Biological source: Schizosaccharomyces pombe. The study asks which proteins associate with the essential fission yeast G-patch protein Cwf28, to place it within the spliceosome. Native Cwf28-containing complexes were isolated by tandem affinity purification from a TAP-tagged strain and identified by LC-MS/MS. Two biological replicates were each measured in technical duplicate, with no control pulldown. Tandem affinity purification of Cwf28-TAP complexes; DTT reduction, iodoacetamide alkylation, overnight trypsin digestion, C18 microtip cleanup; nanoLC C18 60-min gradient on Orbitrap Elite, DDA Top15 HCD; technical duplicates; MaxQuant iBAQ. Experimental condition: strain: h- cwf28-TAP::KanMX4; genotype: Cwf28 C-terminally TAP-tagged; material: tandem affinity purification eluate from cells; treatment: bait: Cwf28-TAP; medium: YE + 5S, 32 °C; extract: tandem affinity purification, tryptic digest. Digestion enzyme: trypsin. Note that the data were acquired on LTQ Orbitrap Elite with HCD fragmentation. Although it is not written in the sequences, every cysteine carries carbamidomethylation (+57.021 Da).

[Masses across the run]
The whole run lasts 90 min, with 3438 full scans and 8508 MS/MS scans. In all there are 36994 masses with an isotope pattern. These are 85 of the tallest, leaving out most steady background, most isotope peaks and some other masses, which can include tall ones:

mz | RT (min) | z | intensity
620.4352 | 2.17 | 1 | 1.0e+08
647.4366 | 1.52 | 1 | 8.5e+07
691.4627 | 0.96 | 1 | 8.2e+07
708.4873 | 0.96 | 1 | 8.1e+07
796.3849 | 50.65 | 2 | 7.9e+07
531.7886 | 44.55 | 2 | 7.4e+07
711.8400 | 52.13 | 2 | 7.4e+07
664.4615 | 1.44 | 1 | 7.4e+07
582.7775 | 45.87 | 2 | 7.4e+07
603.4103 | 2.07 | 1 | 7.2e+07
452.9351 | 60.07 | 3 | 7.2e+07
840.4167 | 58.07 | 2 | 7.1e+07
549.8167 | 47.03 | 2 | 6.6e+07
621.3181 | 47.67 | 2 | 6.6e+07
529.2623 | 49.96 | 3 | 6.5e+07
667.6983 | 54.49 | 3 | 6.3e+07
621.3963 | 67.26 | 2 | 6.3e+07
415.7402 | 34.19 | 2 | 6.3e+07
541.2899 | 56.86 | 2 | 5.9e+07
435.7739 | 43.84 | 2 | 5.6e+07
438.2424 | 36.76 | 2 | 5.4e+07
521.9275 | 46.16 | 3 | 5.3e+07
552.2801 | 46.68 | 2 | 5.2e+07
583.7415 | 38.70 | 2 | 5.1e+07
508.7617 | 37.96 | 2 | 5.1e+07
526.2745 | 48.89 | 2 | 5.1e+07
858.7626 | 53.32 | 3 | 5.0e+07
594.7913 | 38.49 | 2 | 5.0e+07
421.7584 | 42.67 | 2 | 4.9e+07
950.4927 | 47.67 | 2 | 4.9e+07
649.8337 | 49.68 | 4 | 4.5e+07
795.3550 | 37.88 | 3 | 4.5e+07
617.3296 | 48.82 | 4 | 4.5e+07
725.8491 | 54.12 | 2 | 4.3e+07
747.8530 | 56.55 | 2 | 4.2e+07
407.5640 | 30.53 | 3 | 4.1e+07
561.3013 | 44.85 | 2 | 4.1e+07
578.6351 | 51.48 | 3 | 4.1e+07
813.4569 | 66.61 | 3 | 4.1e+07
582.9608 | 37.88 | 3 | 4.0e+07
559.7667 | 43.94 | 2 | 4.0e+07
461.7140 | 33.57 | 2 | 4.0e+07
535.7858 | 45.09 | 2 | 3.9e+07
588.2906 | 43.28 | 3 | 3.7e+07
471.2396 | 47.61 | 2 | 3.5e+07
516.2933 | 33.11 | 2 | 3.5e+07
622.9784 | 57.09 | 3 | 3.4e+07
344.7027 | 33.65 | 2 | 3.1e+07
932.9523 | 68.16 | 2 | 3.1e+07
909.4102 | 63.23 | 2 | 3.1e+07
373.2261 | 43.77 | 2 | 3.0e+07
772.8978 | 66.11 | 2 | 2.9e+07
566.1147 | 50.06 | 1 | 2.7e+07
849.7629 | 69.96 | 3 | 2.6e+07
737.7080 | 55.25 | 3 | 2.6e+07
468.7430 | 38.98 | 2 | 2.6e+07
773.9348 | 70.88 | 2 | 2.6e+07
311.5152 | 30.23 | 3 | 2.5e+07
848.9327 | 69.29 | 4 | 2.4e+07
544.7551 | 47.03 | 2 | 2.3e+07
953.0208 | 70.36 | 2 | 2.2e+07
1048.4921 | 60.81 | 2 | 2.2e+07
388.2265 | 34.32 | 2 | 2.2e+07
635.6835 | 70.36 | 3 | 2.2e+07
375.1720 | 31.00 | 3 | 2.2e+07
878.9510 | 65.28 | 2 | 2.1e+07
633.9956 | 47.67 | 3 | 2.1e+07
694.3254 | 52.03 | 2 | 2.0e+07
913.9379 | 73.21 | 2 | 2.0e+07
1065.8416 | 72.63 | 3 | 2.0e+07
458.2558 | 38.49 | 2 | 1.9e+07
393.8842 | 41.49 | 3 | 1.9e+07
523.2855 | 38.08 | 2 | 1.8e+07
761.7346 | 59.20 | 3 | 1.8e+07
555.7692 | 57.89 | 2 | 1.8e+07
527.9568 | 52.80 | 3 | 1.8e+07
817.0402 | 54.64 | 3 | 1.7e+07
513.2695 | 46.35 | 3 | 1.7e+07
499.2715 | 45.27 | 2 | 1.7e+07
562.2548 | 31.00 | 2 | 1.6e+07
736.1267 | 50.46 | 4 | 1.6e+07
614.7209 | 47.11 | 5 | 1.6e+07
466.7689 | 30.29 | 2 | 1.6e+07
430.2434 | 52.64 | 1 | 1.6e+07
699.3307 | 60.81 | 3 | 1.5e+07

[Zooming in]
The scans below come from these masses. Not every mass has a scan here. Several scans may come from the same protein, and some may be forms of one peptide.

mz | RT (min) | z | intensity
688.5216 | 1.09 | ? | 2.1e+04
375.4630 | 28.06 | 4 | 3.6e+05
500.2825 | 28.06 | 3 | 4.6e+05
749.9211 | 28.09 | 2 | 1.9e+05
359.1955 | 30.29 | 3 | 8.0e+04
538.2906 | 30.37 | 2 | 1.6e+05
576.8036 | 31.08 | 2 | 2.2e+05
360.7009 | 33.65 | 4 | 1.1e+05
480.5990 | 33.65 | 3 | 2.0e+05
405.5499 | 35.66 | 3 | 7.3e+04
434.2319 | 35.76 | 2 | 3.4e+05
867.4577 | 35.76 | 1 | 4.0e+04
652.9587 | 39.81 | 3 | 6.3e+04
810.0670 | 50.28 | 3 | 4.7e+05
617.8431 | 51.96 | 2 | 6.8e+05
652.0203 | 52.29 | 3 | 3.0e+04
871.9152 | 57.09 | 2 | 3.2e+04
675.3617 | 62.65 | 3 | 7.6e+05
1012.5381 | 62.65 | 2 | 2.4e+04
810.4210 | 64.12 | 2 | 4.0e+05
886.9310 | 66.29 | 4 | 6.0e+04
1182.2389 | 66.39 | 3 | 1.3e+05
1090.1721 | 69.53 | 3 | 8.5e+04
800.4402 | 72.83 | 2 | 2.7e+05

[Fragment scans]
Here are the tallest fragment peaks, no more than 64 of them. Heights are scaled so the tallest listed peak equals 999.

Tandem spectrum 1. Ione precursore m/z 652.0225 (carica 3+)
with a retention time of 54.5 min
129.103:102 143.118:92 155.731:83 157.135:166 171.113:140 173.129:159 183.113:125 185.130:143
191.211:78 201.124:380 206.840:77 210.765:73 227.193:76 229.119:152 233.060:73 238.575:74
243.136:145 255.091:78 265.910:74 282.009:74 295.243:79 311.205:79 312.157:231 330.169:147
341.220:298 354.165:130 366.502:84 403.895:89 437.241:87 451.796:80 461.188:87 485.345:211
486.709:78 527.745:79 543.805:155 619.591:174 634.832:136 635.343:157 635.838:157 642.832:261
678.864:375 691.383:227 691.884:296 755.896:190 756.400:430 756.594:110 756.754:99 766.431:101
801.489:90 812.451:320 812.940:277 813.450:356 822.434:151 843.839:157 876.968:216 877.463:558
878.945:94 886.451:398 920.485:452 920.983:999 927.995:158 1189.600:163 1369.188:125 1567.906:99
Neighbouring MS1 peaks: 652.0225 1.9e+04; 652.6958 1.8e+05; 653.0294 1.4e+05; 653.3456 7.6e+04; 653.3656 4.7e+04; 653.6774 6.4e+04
Top hit: ISELELDANQRPVFPPK at M+1 (prob. 0.90)
From: Peptidylprolyl isomerase cyp7 (cyp7, O42941)
What each peak is:
920.98  y16^2+ 13C
877.46  y15^2+ 13C
920.49  y16^2+
756.40  y13^2+ 13C
201.12  b2
812.45  y14^2+
341.22  y3
691.88  y12^2+ 13C
312.16  b3-H2O
691.38  y12^2+
876.97  y15^2+
755.90  y13^2+
173.13  a2
330.17  b3
171.11  y3^2+
634.83  y11^2+
183.11  b2-H2O
129.10  y1-H2O

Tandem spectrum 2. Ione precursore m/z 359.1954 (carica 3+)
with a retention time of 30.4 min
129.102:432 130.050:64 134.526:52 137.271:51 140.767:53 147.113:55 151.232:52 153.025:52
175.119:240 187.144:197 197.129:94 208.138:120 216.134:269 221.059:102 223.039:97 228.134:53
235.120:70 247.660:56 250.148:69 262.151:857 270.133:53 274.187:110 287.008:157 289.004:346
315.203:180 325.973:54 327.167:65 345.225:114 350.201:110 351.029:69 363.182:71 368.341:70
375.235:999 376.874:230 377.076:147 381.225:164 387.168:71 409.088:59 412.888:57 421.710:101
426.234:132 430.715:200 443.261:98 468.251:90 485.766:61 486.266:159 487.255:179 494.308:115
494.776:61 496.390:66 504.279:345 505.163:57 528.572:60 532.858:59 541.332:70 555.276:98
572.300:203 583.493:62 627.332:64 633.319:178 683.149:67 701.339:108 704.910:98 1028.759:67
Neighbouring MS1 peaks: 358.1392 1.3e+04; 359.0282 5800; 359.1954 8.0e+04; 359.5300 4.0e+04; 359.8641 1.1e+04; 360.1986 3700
Top hit: SKVQEEISR (prob. 0.99)
From: Peptidylprolyl isomerase cyp7 (cyp7, O42941)
What each peak is:
375.24  y3
262.15  y2
504.28  y4
216.13  b2
175.12  y1
572.30  b5
315.20  b3
487.26  y4-NH3
633.32  y5
486.27  y4-H2O
426.23  b4-NH3
555.28  b5-NH3
443.26  b4
494.78  y8^2+
485.77  y8-H2O^2+
228.13  internal VQ

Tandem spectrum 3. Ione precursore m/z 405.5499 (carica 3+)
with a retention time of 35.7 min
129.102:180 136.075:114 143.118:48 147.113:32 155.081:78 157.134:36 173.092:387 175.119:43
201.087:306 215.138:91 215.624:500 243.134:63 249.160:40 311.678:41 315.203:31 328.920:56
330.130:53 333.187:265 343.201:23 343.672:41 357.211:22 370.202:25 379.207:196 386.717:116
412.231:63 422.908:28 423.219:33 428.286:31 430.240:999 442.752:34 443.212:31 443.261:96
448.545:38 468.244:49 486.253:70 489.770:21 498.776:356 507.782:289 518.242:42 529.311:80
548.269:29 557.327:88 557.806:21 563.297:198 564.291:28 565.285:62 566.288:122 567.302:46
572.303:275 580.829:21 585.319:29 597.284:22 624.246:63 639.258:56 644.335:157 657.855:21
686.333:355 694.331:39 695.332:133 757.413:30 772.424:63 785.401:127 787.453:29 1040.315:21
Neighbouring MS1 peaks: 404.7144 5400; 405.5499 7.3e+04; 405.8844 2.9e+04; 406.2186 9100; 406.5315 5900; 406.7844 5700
Top hit: AEELKDVPSAR (prob. 0.99)
From: Peptidylprolyl isomerase cyp7 (cyp7, O42941)
What each peak is:
430.24  y4
215.62  y4^2+
173.09  a2
498.78  y9-H2O^2+
686.33  b6
201.09  b2
507.78  y9^2+
572.30  y10^2+
333.19  y3
563.30  y10-H2O^2+
644.34  y6
785.40  b7
386.72  y7^2+
443.26  y8^2+
215.14  internal EL-CO
529.31  y5
486.25  internal ELKD
243.13  internal EL
772.42  y7
412.23  y4-H2O
330.13  b3
175.12  y1
343.67  b6^2+
443.21  b4
757.41  a7
357.21  internal LKD

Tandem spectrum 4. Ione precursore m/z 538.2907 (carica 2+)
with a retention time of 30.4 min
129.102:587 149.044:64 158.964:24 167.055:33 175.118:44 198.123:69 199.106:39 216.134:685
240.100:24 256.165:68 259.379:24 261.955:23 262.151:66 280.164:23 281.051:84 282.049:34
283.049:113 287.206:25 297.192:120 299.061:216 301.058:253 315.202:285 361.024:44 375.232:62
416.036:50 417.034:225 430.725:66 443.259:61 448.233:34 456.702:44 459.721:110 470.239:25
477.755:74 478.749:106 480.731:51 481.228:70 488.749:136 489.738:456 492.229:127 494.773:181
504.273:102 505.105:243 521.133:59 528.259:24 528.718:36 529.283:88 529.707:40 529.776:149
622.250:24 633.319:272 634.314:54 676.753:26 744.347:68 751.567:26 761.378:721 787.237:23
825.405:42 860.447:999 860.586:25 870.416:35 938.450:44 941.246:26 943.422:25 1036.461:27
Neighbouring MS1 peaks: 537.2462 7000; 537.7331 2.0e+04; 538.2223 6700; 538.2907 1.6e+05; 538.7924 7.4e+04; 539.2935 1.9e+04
The same neutral mass as scan 2, in a different charge state and at about the same time. Recurring here: scan 2's b3, b4, y1, y2, y3, y4, y5 and y8^2+.
Top hit: SKVQEEISR (prob. 0.99)
From: Peptidylprolyl isomerase cyp7 (cyp7, O42941)
What each peak is:
860.45  y7
761.38  y6
216.13  b2
315.20  b3
633.32  y5
494.77  y8^2+
529.78  parent-NH3^2+
297.19  b3-H2O
504.27  y4
529.28  parent-H2O^2+
198.12  b2-H2O
744.35  y6-NH3
262.15  y2
430.73  y7^2+
375.23  y3
443.26  b4
175.12  y1
199.11  b2-NH3
287.21  a3

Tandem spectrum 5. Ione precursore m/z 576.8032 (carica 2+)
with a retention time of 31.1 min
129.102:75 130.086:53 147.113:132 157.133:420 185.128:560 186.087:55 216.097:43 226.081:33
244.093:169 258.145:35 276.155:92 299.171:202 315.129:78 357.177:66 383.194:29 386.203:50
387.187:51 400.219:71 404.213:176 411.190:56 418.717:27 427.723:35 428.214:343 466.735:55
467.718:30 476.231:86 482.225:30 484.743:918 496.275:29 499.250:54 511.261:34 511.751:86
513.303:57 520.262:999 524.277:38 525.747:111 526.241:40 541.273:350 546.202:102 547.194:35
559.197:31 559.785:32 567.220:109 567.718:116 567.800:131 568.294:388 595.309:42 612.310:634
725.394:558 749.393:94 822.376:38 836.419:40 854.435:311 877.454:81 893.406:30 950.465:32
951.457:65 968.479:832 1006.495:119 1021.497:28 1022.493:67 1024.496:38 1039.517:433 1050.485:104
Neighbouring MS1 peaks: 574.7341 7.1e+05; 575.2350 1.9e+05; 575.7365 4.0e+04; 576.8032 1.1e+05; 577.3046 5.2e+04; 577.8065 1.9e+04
Top hit: IANELAHQEK (prob. 0.99)
From: Peptidylprolyl isomerase cyp7 (cyp7, O42941)
What each peak is:
520.26  y9^2+
484.74  y8^2+
968.48  y8
612.31  y5
185.13  b2
725.39  y6
1039.52  y9
157.13  a2
568.29  parent-NH3^2+
541.27  y4
428.21  b4
854.44  y7
299.17  b3
404.21  y3
244.09  internal NE
147.11  y1
567.80  parent-H2O^2+
1006.50  b9
749.39  b7
276.16  y2
476.23  y8-NH3^2+
511.75  y9-NH3^2+
877.45  b8
315.13  internal ANE
129.10  y1-H2O
400.22  a4
1022.49  y9-NH3
357.18  internal NEL
951.46  y8-NH3
411.19  b4-NH3
186.09  internal AN
130.09  y1-NH3
387.19  y3-NH3
386.20  y3-H2O
216.10  internal NE-CO
595.31  b6-NH3
836.42  y7-H2O
427.72  y7^2+
258.15  y2-H2O
511.26  y9-H2O^2+
226.08  internal NE-H2O
950.47  y8-H2O
1021.50  y9-H2O
418.72  y7-H2O^2+

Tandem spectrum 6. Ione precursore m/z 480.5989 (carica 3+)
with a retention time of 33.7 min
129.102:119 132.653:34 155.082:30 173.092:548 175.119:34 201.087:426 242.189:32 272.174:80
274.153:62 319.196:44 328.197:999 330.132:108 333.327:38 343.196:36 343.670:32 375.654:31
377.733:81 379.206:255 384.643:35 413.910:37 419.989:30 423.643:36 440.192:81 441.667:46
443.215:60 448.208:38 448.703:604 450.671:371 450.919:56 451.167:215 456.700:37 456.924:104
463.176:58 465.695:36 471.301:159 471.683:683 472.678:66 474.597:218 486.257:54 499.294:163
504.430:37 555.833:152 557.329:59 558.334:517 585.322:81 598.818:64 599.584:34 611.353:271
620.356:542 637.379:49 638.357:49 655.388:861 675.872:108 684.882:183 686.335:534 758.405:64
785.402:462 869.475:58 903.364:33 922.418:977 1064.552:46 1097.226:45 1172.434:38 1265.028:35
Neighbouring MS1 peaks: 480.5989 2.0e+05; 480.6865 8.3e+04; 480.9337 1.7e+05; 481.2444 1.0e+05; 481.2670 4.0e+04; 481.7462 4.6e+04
Against scan 3, the neutral mass is about 225.15 Da heavier. Shared peaks include scan 3's b2, b3, b4, b6, b6^2+ and b7. Moved by the same mass, divided by the ion's charge: that scan's y3 to 558.33 (y5 here), y4 to 655.39 (y6 here), y4^2+ to 328.20 (y6^2+ here), y6 to 869.48 (y8 here), y7^2+ to 499.29 (y9^2+ here).
Top hit: AEELKDVPSARPK (prob. 0.99)
From: Peptidylprolyl isomerase cyp7 (cyp7, O42941)
What each peak is:
328.20  y6^2+
655.39  y6
173.09  a2
620.36  y11^2+
686.34  b6
558.33  y5
785.40  b7
201.09  b2
611.35  y11-H2O^2+
474.60  parent-H2O^3+
684.88  y12^2+
499.29  y9^2+
471.30  y4
555.83  y10^2+
129.10  y1-H2O
330.13  b3
675.87  y12-H2O^2+
456.92  y12^3+
377.73  y7^2+
598.82  b11^2+
443.22  b4
869.48  y8
486.26  internal ELKD
637.38  y6-H2O
638.36  y6-NH3
319.20  y6-H2O^2+
413.91  y11^3+
343.20  internal KDV
343.67  b6^2+

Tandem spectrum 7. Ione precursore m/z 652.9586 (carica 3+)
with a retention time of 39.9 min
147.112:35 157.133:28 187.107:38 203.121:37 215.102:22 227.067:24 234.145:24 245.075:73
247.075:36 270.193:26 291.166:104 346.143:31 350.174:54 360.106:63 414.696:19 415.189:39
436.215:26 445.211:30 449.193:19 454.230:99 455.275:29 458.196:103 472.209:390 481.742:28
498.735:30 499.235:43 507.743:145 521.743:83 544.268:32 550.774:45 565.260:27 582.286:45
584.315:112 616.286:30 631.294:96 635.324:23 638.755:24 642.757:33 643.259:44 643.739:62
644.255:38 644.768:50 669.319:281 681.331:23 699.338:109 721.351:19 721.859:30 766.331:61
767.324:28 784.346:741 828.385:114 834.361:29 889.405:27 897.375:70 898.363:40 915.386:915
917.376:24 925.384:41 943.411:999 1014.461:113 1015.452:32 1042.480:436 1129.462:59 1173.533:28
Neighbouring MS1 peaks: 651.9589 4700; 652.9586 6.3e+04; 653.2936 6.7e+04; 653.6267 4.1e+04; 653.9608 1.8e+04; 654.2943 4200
Top hit: IRNAEDEDVMDSQYGSK (prob. 0.99)
From: Peptidylprolyl isomerase cyp7 (cyp7, O42941)
What each peak is:
943.41  b8
915.39  y8
784.35  y7
1042.48  b9
472.21  b8^2+
669.32  y6
828.39  b7
1014.46  y9
584.32  b5
699.34  b6
291.17  y3
458.20  y8^2+
454.23  y4
521.74  b9^2+
245.08  internal ED
897.38  y8-H2O
360.11  internal DED
766.33  y7-H2O
350.17  b6^2+
582.29  y5
898.36  y8-NH3
187.11  internal DV-CO
247.08  internal MD
147.11  y1
346.14  internal DVM
455.28  b4
1173.53  b10
767.32  y7-NH3
565.26  y5-NH3
270.19  b2
436.22  y4-H2O
227.07  internal ED-H2O
234.15  y2
681.33  b6-H2O
215.10  internal DV
449.19  y8-H2O^2+
414.70  b7^2+

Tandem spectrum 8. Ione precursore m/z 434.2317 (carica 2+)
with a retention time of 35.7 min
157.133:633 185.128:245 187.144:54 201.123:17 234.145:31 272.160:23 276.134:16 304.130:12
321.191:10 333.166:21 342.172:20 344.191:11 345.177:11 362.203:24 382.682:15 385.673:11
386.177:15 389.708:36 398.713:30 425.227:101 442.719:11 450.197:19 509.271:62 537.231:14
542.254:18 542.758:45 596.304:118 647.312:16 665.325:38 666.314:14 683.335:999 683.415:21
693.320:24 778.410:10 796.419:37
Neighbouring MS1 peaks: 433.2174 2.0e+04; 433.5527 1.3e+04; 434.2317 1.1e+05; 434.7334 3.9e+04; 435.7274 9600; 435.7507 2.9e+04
Top hit: ALSSFQSK (prob. 0.99)
From: Peptidylprolyl isomerase cyp7 (cyp7, O42941)
What each peak is:
683.34  y6
157.13  a2
185.13  b2
596.30  y5
425.23  parent-H2O^2+
509.27  y4
665.33  y6-H2O
796.42  y7
389.71  y7-H2O^2+
234.15  y2
398.71  y7^2+
362.20  y3
272.16  b3
333.17  y6-H2O^2+
342.17  y6^2+
450.20  internal SSFQ
201.12  internal LS
276.13  internal FQ
666.31  y6-NH3
345.18  y3-NH3
344.19  y3-H2O
778.41  y7-H2O

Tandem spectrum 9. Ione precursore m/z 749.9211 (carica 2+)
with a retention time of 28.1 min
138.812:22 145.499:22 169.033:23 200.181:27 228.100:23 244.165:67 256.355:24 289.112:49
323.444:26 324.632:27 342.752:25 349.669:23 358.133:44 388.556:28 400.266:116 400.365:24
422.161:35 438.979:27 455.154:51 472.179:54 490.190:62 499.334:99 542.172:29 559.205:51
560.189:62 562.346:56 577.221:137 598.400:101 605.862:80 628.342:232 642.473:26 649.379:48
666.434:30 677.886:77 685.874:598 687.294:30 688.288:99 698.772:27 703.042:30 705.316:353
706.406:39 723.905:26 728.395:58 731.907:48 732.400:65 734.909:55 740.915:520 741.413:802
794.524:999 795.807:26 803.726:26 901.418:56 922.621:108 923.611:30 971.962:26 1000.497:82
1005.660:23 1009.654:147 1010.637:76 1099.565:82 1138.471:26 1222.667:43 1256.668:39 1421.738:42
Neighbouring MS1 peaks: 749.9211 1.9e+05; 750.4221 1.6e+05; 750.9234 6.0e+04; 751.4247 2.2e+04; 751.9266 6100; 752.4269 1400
Top hit: SGGSSNSKPVVVRPK (prob. 0.99)
From: Peptidylprolyl isomerase cyp7 (cyp7, O42941)
What each peak is:
794.52  y7
741.41  parent-NH3^2+
740.92  parent-H2O^2+
705.32  b8
628.34  b13^2+
1009.65  y9
577.22  b7
400.27  y3
922.62  y8
598.40  y5
688.29  b8-NH3
499.33  y4
1099.57  b12
1000.50  b11
605.86  y11^2+
677.89  y13^2+
244.17  y2
490.19  b6
560.19  b7-NH3
562.35  y10^2+
472.18  b6-H2O
559.21  b7-H2O
289.11  b4
649.38  y12^2+
358.13  b5-H2O
706.41  y14^2+
687.29  b8-H2O

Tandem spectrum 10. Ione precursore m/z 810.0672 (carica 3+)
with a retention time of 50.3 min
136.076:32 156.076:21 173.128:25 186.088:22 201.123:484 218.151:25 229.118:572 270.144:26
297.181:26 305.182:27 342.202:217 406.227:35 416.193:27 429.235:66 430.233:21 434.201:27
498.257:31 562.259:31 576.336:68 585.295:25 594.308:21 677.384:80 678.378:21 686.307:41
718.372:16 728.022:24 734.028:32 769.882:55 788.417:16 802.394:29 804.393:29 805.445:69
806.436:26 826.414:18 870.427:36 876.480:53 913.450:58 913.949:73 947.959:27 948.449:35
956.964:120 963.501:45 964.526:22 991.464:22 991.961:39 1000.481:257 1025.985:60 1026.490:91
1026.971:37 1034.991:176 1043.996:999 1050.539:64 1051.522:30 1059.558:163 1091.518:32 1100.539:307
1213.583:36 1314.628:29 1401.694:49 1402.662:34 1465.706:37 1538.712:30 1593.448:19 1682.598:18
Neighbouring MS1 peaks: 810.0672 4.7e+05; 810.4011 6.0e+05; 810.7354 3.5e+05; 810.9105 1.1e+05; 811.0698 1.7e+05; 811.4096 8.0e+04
Top hit: DLISSSSSIHSTYSSAQTGLTSAK (prob. 0.99)
From: Peptidylprolyl isomerase cyp7 (cyp7, O42941)
What each peak is:
1044.00  y21^2+
229.12  b2
201.12  a2
1100.54  y22^2+
1000.48  y20^2+
342.20  b3
1034.99  y21-H2O^2+
956.96  y19^2+
677.38  y7
913.95  y18^2+ 13C
805.45  y8
576.34  y6
429.24  b4
1050.54  y11
913.45  y18^2+
769.88  y15^2+
876.48  y9
1401.69  y14
963.50  y10
991.96  y20-NH3^2+
1465.71  b14
1213.58  y12
406.23  y4
948.45  y19-NH3^2+
734.03  y22^3+
1091.52  y22-H2O^2+
136.08  imm(Y)
498.26  b5-H2O
804.39  parent-NH3^3+
1314.63  y13
947.96  y19-H2O^2+
305.18  y3
585.30  b6-H2O
218.15  y2
991.46  y20-H2O^2+
430.23  y9-NH3^2+
826.41  y16^2+
788.42  y8-NH3

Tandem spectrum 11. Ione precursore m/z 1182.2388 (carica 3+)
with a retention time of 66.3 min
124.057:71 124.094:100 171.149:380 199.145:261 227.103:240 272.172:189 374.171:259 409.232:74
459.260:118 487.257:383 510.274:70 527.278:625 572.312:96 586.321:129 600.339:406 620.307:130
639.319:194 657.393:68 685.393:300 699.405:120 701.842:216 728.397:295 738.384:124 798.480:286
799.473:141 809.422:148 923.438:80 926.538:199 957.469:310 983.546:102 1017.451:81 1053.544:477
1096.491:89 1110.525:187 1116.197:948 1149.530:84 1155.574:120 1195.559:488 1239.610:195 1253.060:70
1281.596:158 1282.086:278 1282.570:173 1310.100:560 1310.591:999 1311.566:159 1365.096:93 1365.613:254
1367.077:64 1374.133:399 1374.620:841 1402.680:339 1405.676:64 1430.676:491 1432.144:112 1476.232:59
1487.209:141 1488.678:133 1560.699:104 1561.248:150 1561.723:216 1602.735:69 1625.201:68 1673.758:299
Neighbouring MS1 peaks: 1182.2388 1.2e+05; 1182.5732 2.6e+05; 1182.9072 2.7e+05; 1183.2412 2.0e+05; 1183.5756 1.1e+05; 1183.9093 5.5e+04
Top hit: VVPEFLIQGGDPTGTGMGGESIYGEPFAVETHPR (prob. 0.99)
From: Peptidylprolyl isomerase cyp7 (cyp7, O42941)
What each peak is:
1310.59  y26^2+ 13C
1116.20  y32^3+
527.28  y9^2+
1310.10  y26^2+
1430.68  y28^2+
1195.56  y23^2+
1053.54  y9
600.34  internal PEFLI
1374.13  y27^2+
487.26  internal PEFL
171.15  a2
1402.68  y12
685.39  b6
1673.76  y32^2+
728.40  internal PEFLIQ
798.48  b7
199.15  b2
374.17  internal PEF
1365.61  y27-NH3^2+
227.10  internal PE
701.84  y12^2+
926.54  b8
1239.61  y11
639.32  y5
272.17  y2
1281.60  y25^2+
809.42  y7
1487.21  y29^2+
620.31  y11^2+
738.38  y6
983.55  b9
572.31  b5
1365.10  y27-H2O^2+
1096.49  y21^2+
923.44  y17^2+
409.23  y3
510.27  y4
1253.06  y24^2+

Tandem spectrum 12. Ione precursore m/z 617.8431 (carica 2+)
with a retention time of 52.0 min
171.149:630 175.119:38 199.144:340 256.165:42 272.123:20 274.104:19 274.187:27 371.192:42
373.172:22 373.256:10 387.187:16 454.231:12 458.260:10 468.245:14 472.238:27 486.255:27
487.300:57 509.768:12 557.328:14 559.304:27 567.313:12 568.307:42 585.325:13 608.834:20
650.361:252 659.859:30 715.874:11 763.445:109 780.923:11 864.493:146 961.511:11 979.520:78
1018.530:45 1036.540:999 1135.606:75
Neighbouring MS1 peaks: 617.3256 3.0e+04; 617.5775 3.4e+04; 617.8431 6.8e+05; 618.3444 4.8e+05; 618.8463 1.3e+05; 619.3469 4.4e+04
Top hit: VVGDTIYNVVR (prob. 0.99)
From: Peptidylprolyl isomerase cyp7 (cyp7, O42941)
What each peak is:
1036.54  y9
171.15  a2
199.14  b2
650.36  y5
864.49  y7
763.45  y6
979.52  y8
1135.61  y10
487.30  y4
1018.53  y9-H2O
568.31  y10^2+
256.17  b3
371.19  b4
175.12  y1
472.24  b5
559.30  y10-H2O^2+
274.19  y2
373.17  internal VGDT
272.12  internal VGD
608.83  parent-H2O^2+
274.10  internal GDT
387.19  internal GDTI
557.33  a6
585.33  b6
454.23  b5-H2O
567.31  b6-H2O
509.77  y9-H2O^2+
373.26  y3

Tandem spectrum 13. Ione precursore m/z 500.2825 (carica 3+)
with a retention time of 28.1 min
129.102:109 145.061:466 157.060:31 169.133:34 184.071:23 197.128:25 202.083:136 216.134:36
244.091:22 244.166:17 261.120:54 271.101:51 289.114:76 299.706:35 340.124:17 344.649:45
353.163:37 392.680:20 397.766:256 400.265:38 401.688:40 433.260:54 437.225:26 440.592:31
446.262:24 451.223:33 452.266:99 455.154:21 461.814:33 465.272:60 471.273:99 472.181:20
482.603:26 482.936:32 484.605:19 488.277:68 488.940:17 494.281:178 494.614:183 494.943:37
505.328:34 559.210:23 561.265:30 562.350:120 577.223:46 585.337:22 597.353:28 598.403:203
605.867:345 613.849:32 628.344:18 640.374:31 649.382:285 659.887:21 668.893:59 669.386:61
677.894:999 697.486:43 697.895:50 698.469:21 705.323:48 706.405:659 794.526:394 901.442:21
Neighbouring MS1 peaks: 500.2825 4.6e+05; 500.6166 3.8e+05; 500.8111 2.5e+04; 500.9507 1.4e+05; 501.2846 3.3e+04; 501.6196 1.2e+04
Same neutral mass as scan 9, in a different charge state and at about the same time. The peaks in common include scan 9's y3, y5, y7, y10^2+, y11^2+, y12^2+, y13^2+ and y14^2+.
Top hit: SGGSSNSKPVVVRPK (prob. 0.99)
From: Peptidylprolyl isomerase cyp7 (cyp7, O42941)
What each peak is:
677.89  y13^2+
706.41  y14^2+
145.06  b2
794.53  y7
605.87  y11^2+
649.38  y12^2+
397.77  y7^2+
598.40  y5
494.61  parent-H2O^3+ 13C
494.28  parent-H2O^3+
202.08  b3
562.35  y10^2+
129.10  y1-H2O
452.27  y13^3+
471.27  y14^3+
289.11  b4
669.39  y13-NH3^2+
668.89  y13-H2O^2+
261.12  a4
433.26  y12^3+
271.10  b4-H2O
697.90  y14-NH3^2+
705.32  b8
577.22  b7
344.65  b8-NH3^2+
401.69  b9^2+
400.27  y3
353.16  b8^2+
216.13  internal SK
299.71  y5^2+
169.13  internal PV-CO
505.33  y9^2+
461.81  y8^2+
451.22  b10^2+
640.37  y12-H2O^2+
597.35  y11-NH3^2+
197.13  internal PV
559.21  b7-H2O
184.07  b3-H2O
901.44  b10
392.68  b9-H2O^2+
472.18  b6-H2O
628.34  b13^2+
244.17  y2

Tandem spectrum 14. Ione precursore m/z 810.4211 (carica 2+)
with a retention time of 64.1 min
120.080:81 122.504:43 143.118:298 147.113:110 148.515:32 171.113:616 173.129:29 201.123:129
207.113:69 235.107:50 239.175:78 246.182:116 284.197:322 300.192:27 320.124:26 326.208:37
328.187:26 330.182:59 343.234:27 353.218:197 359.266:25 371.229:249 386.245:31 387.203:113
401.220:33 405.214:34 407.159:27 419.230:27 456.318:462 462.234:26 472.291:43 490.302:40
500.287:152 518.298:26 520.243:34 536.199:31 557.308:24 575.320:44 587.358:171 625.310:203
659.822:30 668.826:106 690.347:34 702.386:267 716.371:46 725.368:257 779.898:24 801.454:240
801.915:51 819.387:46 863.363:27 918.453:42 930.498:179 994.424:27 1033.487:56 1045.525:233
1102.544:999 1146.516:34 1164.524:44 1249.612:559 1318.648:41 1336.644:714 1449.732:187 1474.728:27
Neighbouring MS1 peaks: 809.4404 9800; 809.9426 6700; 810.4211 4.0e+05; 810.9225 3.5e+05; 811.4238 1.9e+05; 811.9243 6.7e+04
Top hit: AVLSFGDEVDMPIVK (prob. 0.99)
From: Peptidylprolyl isomerase cyp7 (cyp7, O42941)
What each peak is:
1102.54  y10
1336.64  y12
171.11  b2
1249.61  y11
456.32  y4
284.20  b3
143.12  a2
702.39  y6
725.37  y13^2+
371.23  b4
801.45  y7
1045.53  y9
625.31  y11^2+
353.22  b4-H2O
1449.73  y13
930.50  y8
587.36  y5
500.29  b5-H2O
201.12  internal LS
246.18  y2
147.11  y1
668.83  y12^2+
120.08  imm(F)
207.11  internal SF-CO
1033.49  b10
801.92  parent-NH3^2+
235.11  internal SF
819.39  b8
575.32  b6
1164.52  b11
918.45  b9
490.30  a5
1146.52  b11-H2O
405.21  internal LSFG
690.35  b7
659.82  y12-H2O^2+
173.13  internal LS-CO
300.19  internal VLS
407.16  internal SFGD
343.23  a4
320.12  internal FGD
518.30  b5
359.27  y3
557.31  b6-H2O

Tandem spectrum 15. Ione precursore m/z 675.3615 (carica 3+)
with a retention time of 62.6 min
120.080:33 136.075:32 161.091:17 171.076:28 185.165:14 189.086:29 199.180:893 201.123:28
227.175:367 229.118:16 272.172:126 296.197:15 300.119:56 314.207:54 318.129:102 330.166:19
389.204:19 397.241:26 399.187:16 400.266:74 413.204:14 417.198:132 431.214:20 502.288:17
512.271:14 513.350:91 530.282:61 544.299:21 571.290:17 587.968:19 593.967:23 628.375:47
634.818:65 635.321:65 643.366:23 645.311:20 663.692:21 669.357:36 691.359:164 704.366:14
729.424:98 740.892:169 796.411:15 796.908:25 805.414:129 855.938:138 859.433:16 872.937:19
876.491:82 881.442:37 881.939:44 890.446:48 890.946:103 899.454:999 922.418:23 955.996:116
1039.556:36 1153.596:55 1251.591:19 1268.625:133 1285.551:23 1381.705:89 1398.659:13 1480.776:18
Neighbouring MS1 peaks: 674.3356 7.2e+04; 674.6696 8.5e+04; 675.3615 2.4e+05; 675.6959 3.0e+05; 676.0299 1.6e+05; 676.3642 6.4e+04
Top hit: IISTEVIDNYFTDIKPR (prob. 0.99)
From: Peptidylprolyl isomerase cyp7 (cyp7, O42941)
What each peak is:
899.45  y15^2+
199.18  a2
227.18  b2
740.89  y12^2+
691.36  y11^2+
855.94  y14^2+
1268.63  y10
417.20  internal STEV
805.41  y13^2+
272.17  y2
956.00  y16^2+
890.95  y15-NH3^2+
318.13  internal STE
729.42  y6
513.35  y4
1381.71  y11
876.49  y7
400.27  y3
635.32  y10^2+ 13C
634.82  y10^2+
300.12  internal STE-H2O
1153.60  y9
314.21  b3
890.45  y15-H2O^2+
628.38  y5
1039.56  y8
669.36  parent-H2O^3+
120.08  imm(F)
136.08  imm(Y)
189.09  internal ST
171.08  internal ST-H2O
201.12  internal IS
397.24  b4-H2O
796.91  y13-NH3^2+
643.37  b6
544.30  b5
431.21  internal ISTE
1251.59  y10-NH3
330.17  internal TEV
1480.78  y12
161.09  internal ST-CO
229.12  internal EV
796.41  y13-H2O^2+
296.20  b3-H2O

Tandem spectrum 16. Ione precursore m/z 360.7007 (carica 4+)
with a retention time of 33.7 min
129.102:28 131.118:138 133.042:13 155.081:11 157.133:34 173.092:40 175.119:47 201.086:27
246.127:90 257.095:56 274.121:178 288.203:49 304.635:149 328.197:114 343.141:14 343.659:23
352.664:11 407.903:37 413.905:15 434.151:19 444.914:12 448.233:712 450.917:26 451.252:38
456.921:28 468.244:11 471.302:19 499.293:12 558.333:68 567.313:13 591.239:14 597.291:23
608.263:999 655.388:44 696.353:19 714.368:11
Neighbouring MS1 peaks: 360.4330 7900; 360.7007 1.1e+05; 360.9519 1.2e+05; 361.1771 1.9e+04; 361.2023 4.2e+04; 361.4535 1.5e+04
Same neutral mass as scan 6, in a different charge state and at about the same time. Shared peaks include scan 6's b2, y4, y5, y6, y6^2+, y9^2+, y11^3+ and y12^3+.
Top hit: AEELKDVPSARPK (prob. 0.90)
From: Peptidylprolyl isomerase cyp7 (cyp7, O42941)
What each peak is:
328.20  y6^2+
558.33  y5
655.39  y6
173.09  a2
456.92  y12^3+
129.10  y1-H2O
201.09  b2
471.30  y4
413.91  y11^3+
499.29  y9^2+

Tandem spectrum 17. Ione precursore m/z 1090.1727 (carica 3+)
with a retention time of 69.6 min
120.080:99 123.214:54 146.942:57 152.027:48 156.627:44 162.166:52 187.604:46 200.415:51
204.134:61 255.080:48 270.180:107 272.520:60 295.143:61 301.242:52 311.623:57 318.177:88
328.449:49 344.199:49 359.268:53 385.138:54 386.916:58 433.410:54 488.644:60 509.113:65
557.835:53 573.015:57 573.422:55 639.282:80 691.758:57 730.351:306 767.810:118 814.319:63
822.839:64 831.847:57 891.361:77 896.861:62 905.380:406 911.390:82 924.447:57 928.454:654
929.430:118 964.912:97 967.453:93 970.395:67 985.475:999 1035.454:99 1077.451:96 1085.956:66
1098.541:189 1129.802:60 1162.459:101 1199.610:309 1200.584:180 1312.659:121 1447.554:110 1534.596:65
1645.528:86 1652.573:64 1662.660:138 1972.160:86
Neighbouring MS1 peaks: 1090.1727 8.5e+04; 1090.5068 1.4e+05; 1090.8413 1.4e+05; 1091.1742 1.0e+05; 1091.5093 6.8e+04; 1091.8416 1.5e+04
Top hit: GLVGMACTENEGNNSQFFITLGPTPEWNGK (prob. 0.90)
From: Peptidylprolyl isomerase cyp7 (cyp7, O42941)
What each peak is:
985.48  y9
928.45  y8
1199.61  y11
730.35  y6
1098.54  y10
1662.66  b16
270.18  b3
120.08  imm(F)
967.45  y9-H2O
318.18  y3
295.14  internal FF
204.13  y2

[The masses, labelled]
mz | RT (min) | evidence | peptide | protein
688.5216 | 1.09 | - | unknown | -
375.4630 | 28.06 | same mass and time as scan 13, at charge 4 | SGGSSNSKPVVVRPK | cyp7
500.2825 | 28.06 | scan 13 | SGGSSNSKPVVVRPK | cyp7
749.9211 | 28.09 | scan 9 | SGGSSNSKPVVVRPK | cyp7
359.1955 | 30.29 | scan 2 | SKVQEEISR | cyp7
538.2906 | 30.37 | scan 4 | SKVQEEISR | cyp7
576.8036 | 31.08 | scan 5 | IANELAHQEK | cyp7
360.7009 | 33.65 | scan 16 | AEELKDVPSARPK | cyp7
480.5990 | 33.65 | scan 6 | AEELKDVPSARPK | cyp7
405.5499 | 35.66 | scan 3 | AEELKDVPSAR | cyp7
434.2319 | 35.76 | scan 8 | ALSSFQSK | cyp7
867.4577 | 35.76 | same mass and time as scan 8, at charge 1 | ALSSFQSK | cyp7
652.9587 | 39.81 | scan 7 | IRNAEDEDVMDSQYGSK | cyp7
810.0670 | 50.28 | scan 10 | DLISSSSSIHSTYSSAQTGLTSAK | cyp7
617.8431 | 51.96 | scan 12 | VVGDTIYNVVR | cyp7
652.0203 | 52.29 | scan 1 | ISELELDANQRPVFPPK at M+1 | cyp7
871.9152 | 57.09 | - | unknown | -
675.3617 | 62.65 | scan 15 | IISTEVIDNYFTDIKPR | cyp7
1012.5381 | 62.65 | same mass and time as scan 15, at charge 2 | IISTEVIDNYFTDIKPR | cyp7
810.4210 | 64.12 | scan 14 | AVLSFGDEVDMPIVK | cyp7
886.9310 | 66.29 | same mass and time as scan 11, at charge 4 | VVPEFLIQGGDPTGTGMGGESIYGEPFAVETHPR | cyp7
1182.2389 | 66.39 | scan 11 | VVPEFLIQGGDPTGTGMGGESIYGEPFAVETHPR | cyp7
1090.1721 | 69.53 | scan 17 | GLVGMACTENEGNNSQFFITLGPTPEWNGK | cyp7
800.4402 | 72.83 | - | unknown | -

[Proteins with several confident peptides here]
- Scans 1, 2, 3, 4, 5, 6, 7, 8, 9, 10, 11, 12, 13, 14, 15, 16 and 17: 14 peptides of Peptidylprolyl isomerase cyp7 (cyp7, O42941). These scans cover residues 57-90, 97-126, 133-177, 186-195, 211-225, 247-270, 293-301, 312-326, 362-386 and 442-454 of its 463 residues.